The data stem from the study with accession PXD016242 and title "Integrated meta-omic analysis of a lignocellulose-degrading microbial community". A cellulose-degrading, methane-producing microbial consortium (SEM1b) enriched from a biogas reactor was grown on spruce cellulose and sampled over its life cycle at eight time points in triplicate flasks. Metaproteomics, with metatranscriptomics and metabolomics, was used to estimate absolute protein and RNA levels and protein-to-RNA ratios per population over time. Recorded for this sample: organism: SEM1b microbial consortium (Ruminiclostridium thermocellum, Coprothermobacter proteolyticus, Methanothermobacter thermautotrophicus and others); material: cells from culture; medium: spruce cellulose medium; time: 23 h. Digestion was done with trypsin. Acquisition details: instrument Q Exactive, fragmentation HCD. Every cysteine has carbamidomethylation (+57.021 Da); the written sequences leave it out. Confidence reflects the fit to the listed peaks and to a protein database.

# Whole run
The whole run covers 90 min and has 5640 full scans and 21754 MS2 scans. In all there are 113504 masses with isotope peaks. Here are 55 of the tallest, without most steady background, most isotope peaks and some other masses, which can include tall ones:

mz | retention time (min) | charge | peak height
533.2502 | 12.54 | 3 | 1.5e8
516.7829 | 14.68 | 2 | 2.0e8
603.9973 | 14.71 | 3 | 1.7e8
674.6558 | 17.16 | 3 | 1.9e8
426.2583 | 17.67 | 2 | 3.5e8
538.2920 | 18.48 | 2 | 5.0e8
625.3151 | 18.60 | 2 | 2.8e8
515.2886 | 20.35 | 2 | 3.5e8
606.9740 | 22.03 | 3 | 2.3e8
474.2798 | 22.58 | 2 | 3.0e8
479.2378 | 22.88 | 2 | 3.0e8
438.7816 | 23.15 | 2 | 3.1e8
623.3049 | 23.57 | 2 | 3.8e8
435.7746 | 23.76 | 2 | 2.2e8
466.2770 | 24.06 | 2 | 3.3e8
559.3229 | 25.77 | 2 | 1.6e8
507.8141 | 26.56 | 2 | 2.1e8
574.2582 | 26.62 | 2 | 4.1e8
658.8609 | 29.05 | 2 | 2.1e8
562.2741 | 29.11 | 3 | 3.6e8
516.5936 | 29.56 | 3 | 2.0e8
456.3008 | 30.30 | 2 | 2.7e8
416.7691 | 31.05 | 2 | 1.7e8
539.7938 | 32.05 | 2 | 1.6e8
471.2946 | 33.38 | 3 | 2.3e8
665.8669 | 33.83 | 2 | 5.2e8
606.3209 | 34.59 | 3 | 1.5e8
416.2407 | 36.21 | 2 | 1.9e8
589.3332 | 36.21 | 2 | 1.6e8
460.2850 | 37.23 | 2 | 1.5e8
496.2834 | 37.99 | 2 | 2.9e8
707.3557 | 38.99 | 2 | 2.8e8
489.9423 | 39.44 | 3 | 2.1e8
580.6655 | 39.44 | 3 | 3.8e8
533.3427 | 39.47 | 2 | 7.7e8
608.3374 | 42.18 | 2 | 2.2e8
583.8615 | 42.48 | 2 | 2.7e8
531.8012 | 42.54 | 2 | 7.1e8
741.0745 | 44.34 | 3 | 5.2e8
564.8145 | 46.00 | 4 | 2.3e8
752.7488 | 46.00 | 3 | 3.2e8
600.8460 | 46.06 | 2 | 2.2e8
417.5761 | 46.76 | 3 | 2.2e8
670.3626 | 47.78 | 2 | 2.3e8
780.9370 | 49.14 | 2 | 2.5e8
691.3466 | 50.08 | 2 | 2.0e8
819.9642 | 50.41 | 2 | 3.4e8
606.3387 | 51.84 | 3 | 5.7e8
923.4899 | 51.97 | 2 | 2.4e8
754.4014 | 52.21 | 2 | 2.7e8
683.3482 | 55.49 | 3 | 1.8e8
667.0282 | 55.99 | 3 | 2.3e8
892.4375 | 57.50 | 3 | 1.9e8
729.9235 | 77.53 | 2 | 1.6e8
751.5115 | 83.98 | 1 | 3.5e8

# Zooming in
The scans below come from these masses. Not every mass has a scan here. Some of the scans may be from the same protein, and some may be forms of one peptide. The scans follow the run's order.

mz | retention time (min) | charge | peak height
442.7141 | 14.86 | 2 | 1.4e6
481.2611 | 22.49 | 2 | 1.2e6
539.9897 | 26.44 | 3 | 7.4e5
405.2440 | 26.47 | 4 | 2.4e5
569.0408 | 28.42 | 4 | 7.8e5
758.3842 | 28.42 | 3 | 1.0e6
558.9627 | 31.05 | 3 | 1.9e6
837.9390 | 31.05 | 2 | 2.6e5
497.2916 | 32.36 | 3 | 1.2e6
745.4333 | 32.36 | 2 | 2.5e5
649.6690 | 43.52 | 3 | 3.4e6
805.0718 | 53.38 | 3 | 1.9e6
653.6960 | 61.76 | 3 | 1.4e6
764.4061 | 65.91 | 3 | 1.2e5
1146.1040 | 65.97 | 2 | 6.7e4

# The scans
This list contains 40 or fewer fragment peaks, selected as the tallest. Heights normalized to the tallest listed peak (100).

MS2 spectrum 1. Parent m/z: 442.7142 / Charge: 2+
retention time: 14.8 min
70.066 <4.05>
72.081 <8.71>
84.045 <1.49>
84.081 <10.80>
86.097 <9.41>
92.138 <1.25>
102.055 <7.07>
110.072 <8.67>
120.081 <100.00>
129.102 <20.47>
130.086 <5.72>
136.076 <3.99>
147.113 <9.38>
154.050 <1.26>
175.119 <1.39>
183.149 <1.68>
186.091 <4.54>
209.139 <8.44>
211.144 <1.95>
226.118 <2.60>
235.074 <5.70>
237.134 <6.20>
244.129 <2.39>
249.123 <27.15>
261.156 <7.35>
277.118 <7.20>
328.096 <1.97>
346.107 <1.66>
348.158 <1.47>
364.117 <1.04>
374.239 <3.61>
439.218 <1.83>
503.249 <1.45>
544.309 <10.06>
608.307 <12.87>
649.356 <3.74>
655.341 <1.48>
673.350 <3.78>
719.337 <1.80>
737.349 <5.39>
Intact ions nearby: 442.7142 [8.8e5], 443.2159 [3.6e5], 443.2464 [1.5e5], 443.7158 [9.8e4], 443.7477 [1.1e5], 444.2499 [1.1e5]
Peptide call: FESM(ox)LNK [0.99]
Protein: tRNA-specific 2-thiouridylase MnmA (mnmA, A3DDC8, Acetivibrio thermocellus)
Peaks accounted for:
147.113,y1 +K
261.156,y2 +N
374.239,y3 +L
608.307,y5 +SM(ox)
737.349,y6 +E
277.118,b2 +FE
129.102,y1-H2O
130.086,y1-NH3
244.129,y2-NH3
544.309,y5-CH4SO
673.350,y6-CH4SO
719.337,y6-H2O
249.123,a2
235.074,SM(ox) internal
346.107,ESM(ox)-H2O internal
348.158,SM(ox)L internal
364.117,ESM(ox) internal
84.045,Imm-E-H2O
84.081,Imm-K-NH3
86.097,Imm-L/I
102.055,Imm-E
120.081,Imm-F

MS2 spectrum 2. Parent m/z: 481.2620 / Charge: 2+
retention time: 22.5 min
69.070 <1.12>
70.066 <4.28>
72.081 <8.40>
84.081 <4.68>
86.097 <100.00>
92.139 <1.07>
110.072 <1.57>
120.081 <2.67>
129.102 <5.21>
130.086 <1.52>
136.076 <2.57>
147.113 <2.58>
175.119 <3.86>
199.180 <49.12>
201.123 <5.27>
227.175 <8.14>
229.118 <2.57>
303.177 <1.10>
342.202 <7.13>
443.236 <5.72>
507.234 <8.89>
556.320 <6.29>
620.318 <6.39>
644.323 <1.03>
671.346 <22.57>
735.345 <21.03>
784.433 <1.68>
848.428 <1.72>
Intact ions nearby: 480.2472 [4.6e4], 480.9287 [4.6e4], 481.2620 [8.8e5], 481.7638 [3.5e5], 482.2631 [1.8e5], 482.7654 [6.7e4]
Peptide call: LIDIGM(ox)QR [0.99]
Protein: Putative Zn-dependent protease (tldD, L7VQ05, Thermoclostridium stercorarium)
Peaks accounted for:
175.119,y1 +R
303.177,y2 +Q
507.234,y4 +GM(ox)
620.318,y5 +I
735.345,y6 +D
848.428,y7 +I
227.175,b2 +LI
342.202,b3 +D
443.236,y4-CH4SO
556.320,y5-CH4SO
671.346,y6-CH4SO
784.433,y7-CH4SO
199.180,a2
201.123,ID-CO internal
229.118,ID internal
86.097,Imm-L/I

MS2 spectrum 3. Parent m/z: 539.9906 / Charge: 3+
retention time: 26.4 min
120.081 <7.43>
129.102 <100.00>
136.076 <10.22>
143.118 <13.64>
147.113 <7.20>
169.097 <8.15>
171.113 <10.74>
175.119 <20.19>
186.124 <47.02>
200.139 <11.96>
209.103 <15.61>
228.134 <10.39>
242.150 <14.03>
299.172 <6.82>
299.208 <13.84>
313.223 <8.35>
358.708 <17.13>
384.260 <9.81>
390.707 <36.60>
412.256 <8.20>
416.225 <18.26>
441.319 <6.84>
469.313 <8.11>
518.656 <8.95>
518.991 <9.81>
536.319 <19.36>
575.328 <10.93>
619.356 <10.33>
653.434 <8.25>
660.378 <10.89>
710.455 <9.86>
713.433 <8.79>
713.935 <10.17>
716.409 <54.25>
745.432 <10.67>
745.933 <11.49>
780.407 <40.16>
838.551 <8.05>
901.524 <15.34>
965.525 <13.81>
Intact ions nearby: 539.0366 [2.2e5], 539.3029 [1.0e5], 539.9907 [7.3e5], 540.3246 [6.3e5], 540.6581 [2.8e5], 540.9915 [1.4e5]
Peptide call: KGLGIALGKPM(ox)YVVR [0.99]
Protein: tRNA-specific 2-thiouridylase MnmA (mnmA, A3DDC8, Acetivibrio thermocellus)
Peaks accounted for:
175.119,y1 +R
536.319,y4 +YVV
780.407,y6 +PM(ox)
390.707,y6++
965.525,y8 +GK
575.328,y10++ +AL
660.378,y12++ +GI
745.432,y14++ +GL
186.124,b2 +KG
299.208,b3 +L
469.313,b5 +GI
653.434,b7 +AL
710.455,b8 +G
838.551,b9 +K
619.356,y5-CH4SO
716.409,y6-CH4SO
358.708,y6-CH4SO++
901.524,y8-CH4SO
713.433,y14-CH4SO++
169.097,b2-NH3
441.319,a5
518.656,prec-CH4SO+++
143.118,GL-CO internal
171.113,GL internal
228.134,GLG internal
242.150,GIA internal
136.076,Imm-Y
518.991,prec-CH4SO+++ 13C
713.935,y14-CH4SO++ 13C
745.933,y14++ 13C

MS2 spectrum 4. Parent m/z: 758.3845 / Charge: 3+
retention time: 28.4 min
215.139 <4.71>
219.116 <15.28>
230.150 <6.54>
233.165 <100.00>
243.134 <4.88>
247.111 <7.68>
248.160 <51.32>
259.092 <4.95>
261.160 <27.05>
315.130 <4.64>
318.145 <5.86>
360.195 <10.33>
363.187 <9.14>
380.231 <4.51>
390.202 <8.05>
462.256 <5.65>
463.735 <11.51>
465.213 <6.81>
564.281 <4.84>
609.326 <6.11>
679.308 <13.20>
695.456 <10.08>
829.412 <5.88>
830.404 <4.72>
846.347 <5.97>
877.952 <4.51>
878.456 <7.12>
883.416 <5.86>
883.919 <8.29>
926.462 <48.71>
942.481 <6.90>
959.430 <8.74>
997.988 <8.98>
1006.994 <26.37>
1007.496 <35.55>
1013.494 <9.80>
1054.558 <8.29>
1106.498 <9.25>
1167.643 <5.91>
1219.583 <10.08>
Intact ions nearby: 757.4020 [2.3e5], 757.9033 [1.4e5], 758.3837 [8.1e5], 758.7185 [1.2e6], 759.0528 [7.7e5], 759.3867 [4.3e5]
Peptide call: FIEENTDKEIKPGYFVDTK [0.99]
Protein: tRNA-specific 2-thiouridylase MnmA (mnmA, A3DDC8, Acetivibrio thermocellus)
Peaks accounted for:
248.160,y2 +TK
363.187,y3 +D
462.256,y4 +V
609.326,y5 +F
829.412,y7 +GY
926.462,y8 +P
463.735,y8++
1054.558,y9 +K
1167.643,y10 +I
877.952,y15++
942.481,y16++ +E
1006.994,y17++ +E
261.160,b2 +FI
390.202,b3 +E
1106.498,b9
1219.583,b10 +I
1013.494,b17++
230.150,y2-H2O
997.988,y17-H2O++
233.165,a2
215.139,IE-CO internal
243.134,IE internal
259.092,EE internal
318.145,PGY internal
465.213,PGYF internal
564.281,PGYFV internal
679.308,PGYFVD internal
878.456,y15++ 13C
1007.496,y17++ 13C

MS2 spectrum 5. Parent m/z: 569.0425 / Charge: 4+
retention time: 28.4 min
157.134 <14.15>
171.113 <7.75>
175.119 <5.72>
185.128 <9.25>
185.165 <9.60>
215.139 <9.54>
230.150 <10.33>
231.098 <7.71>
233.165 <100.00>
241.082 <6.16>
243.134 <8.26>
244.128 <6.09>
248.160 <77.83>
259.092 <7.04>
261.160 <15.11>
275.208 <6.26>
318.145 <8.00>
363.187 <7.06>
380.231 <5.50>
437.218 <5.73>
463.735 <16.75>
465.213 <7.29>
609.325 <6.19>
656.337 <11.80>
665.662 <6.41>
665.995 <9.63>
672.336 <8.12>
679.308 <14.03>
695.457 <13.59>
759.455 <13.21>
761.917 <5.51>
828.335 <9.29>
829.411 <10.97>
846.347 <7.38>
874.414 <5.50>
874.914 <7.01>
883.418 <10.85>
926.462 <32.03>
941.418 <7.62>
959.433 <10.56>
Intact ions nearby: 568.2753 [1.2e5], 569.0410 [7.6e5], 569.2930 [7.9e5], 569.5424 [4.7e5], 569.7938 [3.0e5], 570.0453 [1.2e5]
Same neutral mass as scan 4, at another charge and at about the same time. Shared peaks include scan 4's b2, y2, y3, y5, y7, y8 and y8++.
Peptide call: FIEENTDKEIKPGYFVDTK [0.90]
Protein: tRNA-specific 2-thiouridylase MnmA (mnmA, A3DDC8, Acetivibrio thermocellus)
Peaks accounted for:
248.160,y2 +TK
363.187,y3 +D
609.325,y5 +FV
829.411,y7 +GY
926.462,y8 +P
463.735,y8++
261.160,b2 +FI
230.150,y2-H2O
233.165,a2
215.139,IE-CO internal
231.098,EE-CO internal
241.082,EE-H2O internal
243.134,IE internal
244.128,DK internal
259.092,EE internal
318.145,PGY internal
465.213,PGYF internal
679.308,PGYFVD internal

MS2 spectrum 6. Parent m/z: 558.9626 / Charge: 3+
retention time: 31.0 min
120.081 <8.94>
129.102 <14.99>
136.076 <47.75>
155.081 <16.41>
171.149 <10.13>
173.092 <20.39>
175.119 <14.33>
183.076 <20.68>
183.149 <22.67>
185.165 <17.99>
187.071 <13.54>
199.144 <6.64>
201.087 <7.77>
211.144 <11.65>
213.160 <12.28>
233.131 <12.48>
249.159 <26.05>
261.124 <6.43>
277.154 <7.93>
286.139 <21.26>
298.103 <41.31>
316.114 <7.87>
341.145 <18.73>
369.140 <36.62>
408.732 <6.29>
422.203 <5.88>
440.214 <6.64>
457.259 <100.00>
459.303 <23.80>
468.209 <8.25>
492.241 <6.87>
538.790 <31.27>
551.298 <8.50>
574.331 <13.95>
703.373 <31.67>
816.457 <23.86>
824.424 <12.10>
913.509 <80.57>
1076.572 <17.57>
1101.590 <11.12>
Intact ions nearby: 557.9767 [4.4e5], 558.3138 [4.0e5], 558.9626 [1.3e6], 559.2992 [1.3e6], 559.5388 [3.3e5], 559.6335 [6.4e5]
Peptide call: EADAVIYPLEDGKVR [0.99]
Protein: tRNA-specific 2-thiouridylase MnmA (mnmA, A3DDC8, Acetivibrio thermocellus)
Peaks accounted for:
175.119,y1 +R
459.303,y4 +GKV
574.331,y5 +D
703.373,y6 +E
816.457,y7 +L
408.732,y7++
913.509,y8 +P
457.259,y8++
1076.572,y9 +Y
538.790,y9++
201.087,b2 +EA
316.114,b3 +D
183.076,b2-H2O
298.103,b3-H2O
369.140,b4-H2O
468.209,b5-H2O
173.092,a2
183.149,PL-CO internal
185.165,VI-CO internal
187.071,AD internal
211.144,PL internal
213.160,VI internal
249.159,IY-CO internal
261.124,YP internal
277.154,IY internal
286.139,DAV internal
136.076,Imm-Y

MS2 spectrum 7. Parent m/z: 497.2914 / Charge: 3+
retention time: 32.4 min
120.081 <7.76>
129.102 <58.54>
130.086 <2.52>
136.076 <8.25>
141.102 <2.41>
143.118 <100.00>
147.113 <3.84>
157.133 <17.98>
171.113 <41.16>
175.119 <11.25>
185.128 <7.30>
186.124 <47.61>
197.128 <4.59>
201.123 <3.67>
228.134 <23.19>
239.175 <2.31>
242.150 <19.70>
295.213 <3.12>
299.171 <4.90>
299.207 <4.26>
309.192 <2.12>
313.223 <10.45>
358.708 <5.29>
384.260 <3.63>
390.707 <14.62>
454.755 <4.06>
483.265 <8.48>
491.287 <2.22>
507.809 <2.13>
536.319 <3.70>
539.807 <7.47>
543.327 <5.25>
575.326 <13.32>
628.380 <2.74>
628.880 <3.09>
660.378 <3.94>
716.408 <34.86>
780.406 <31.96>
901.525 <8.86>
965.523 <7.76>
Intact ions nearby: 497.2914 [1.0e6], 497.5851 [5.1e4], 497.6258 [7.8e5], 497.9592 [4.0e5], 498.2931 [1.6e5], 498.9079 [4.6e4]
Compared with scan 3, this peptide measures about 128.10 Da lighter. Shared peaks include that scan's y1, y4, y6, y6++, y8, y10++ and y12++. Shifted by that mass: scan 3's b3 to 171.113 (b2 here).
Peptide call: GLGIALGKPM(ox)YVVR [0.99]
Protein: tRNA-specific 2-thiouridylase MnmA (mnmA, A3DDC8, Acetivibrio thermocellus)
Peaks accounted for:
175.119,y1 +R
536.319,y4 +YVV
780.406,y6 +PM(ox)
390.707,y6++
454.755,y7++ +K
965.523,y8 +G
483.265,y8++
539.807,y9++ +L
575.326,y10++ +A
660.378,y12++ +GI
171.113,b2 +GL
228.134,b3 +G
716.408,y6-CH4SO
358.708,y6-CH4SO++
901.525,y8-CH4SO
507.809,y9-CH4SO++
543.327,y10-CH4SO++
628.380,y12-CH4SO++
143.118,a2
491.287,prec-H2O+++
157.133,IA-CO internal
185.128,IA internal
186.124,GK internal
242.150,GIA internal
299.207,LGK internal
136.076,Imm-Y
628.880,y12-CH4SO++ 13C

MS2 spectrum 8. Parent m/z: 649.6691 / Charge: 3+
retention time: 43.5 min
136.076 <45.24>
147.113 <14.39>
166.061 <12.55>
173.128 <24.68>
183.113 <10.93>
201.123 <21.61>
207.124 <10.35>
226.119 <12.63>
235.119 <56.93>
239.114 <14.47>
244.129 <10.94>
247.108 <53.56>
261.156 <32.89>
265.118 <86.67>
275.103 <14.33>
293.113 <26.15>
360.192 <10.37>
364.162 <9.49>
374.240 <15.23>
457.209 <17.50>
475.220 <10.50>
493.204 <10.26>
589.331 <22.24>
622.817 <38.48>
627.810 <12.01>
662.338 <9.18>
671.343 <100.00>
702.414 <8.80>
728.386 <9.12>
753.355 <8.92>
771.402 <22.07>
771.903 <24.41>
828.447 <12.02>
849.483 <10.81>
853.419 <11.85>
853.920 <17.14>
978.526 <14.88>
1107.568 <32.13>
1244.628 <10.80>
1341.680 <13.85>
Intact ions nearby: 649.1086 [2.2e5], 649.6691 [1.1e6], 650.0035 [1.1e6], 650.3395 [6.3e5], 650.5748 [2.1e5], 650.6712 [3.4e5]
Peptide call: none found

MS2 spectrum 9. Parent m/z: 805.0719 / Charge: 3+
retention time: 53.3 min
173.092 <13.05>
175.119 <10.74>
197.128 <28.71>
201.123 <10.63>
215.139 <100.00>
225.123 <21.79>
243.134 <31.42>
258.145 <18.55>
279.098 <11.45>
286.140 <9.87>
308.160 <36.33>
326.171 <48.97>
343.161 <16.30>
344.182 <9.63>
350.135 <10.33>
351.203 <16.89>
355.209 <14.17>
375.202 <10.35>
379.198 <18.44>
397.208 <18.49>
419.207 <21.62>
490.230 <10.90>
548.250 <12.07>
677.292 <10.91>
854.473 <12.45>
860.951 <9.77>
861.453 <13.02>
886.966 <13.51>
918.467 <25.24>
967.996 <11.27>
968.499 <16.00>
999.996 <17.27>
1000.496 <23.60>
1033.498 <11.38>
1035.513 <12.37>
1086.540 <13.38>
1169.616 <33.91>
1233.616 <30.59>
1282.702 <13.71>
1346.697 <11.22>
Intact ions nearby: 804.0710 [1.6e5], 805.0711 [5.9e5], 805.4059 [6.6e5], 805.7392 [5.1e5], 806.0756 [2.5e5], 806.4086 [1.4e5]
Peptide call: ELTAYDLNFISIDKLEEPM(ox)R [0.99]
Protein: tRNA-specific 2-thiouridylase MnmA (mnmA, A3DDC8, Acetivibrio thermocellus)
Peaks accounted for:
175.119,y1 +R
419.207,y3 +PM(ox)
548.250,y4 +E
677.292,y5 +E
918.467,y7 +KL
1033.498,y8 +D
1233.616,y10 +SI
1346.697,y11 +I
860.951,y14++ +LNF
999.996,y16++ +YD
1035.513,y17++ +A
243.134,b2 +EL
344.182,b3 +T
355.209,y3-CH4SO
854.473,y7-CH4SO
1169.616,y10-CH4SO
1282.702,y11-CH4SO
967.996,y16-CH4SO++
225.123,b2-H2O
326.171,b3-H2O
397.208,b4-H2O
215.139,a2
173.092,TA internal
201.123,IS internal
279.098,YD internal
343.161,DLN internal
350.135,AYD internal
375.202,LNF internal
490.230,DLNF internal
861.453,y14++ 13C
968.499,y16-CH4SO++ 13C
1000.496,y16++ 13C

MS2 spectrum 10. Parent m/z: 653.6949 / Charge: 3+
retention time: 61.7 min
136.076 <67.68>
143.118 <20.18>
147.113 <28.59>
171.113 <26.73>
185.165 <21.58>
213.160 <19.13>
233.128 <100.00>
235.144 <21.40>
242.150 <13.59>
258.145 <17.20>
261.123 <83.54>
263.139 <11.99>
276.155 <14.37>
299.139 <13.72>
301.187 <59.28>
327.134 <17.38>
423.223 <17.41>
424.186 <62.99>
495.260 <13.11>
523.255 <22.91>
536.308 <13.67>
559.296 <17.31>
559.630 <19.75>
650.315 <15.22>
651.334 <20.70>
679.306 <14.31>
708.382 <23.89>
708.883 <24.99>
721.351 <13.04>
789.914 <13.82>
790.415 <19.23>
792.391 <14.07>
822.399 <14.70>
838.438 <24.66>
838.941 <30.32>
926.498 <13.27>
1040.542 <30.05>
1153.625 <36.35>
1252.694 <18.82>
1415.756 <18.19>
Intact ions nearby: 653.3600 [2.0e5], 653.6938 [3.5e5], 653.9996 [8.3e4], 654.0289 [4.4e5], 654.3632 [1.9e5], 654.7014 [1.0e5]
Peptide call: LGIPYYVLNFKDIFEK [0.99]
Protein: tRNA-specific 2-thiouridylase MnmA (mnmA, A3DDC8, Acetivibrio thermocellus)
Peaks accounted for:
147.113,y1 +K
276.155,y2 +E
423.223,y3 +F
536.308,y4 +I
651.334,y5 +D
926.498,y7 +FK
1040.542,y8 +N
1153.625,y9 +L
1252.694,y10 +V
1415.756,y11 +Y
708.382,y11++
789.914,y12++ +Y
838.438,y13++ +P
559.296,y13+++
171.113,b2 +LG
258.145,y2-H2O
143.118,a2
424.186,PYY internal
523.255,PYYV internal
136.076,Imm-Y
559.630,y13+++ 13C
708.883,y11++ 13C
790.415,y12++ 13C
838.941,y13++ 13C

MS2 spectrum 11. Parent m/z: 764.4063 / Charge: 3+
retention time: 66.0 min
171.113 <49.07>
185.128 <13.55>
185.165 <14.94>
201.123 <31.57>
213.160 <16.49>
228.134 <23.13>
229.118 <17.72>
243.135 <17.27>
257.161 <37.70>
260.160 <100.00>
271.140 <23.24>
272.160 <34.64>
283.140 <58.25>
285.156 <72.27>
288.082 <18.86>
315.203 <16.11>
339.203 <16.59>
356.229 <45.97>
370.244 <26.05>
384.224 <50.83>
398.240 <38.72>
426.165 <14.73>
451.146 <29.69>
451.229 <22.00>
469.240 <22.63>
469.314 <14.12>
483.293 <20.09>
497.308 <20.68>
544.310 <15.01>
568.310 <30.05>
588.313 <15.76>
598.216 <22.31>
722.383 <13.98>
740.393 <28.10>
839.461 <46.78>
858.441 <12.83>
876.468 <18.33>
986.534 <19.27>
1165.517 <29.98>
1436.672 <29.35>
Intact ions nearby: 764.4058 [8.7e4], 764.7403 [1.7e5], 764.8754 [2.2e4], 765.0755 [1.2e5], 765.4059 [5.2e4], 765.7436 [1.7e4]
Peptide call: AVTPGQSVVFYDGDIVVGGGIIQ [0.90]
Protein: tRNA-specific 2-thiouridylase MnmA (mnmA, A3DDC8, Acetivibrio thermocellus)
Peaks accounted for:
260.160,y2 +IQ
544.310,y6
171.113,b2 +AV
272.160,b3 +T
740.393,b8
839.461,b9 +V
986.534,b10 +F
1436.672,b14
243.135,y2-NH3
722.383,b8-H2O
228.134,GGI internal
271.140,VGGG internal
283.140,PGQ internal
285.156,GGGI internal
288.082,DGD internal
426.165,FYD internal
451.146,YDGD internal
469.240,PGQSV internal
568.310,PGQSVV internal

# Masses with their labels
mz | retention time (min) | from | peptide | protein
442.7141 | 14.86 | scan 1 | FESM(ox)LNK | mnmA
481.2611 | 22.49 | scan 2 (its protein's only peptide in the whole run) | LIDIGM(ox)QR | tldD (rests on one peptide)
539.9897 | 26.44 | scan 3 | KGLGIALGKPM(ox)YVVR | mnmA
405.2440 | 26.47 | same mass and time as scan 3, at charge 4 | KGLGIALGKPM(ox)YVVR | mnmA
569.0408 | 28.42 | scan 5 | FIEENTDKEIKPGYFVDTK | mnmA
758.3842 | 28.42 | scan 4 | FIEENTDKEIKPGYFVDTK | mnmA
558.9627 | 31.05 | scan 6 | EADAVIYPLEDGKVR | mnmA
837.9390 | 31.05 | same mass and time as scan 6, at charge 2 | EADAVIYPLEDGKVR | mnmA
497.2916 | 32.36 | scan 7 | GLGIALGKPM(ox)YVVR | mnmA
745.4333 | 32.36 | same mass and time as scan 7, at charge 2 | GLGIALGKPM(ox)YVVR | mnmA
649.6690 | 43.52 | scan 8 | no label | -
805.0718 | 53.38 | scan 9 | ELTAYDLNFISIDKLEEPM(ox)R | mnmA
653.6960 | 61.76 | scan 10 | LGIPYYVLNFKDIFEK | mnmA
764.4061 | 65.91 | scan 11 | AVTPGQSVVFYDGDIVVGGGIIQ | mnmA
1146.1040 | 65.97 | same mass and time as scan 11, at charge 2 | AVTPGQSVVFYDGDIVVGGGIIQ | mnmA

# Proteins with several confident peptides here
- Scans 1, 3, 4, 5, 6, 7, 9, 10 and 11: 8 peptides of tRNA-specific 2-thiouridylase MnmA (mnmA, A3DDC8, Acetivibrio thermocellus). These scans cover residues 68-83, 111-117, 213-231, 250-264, 284-303, 314-328 and 337-359 of its 359 residues.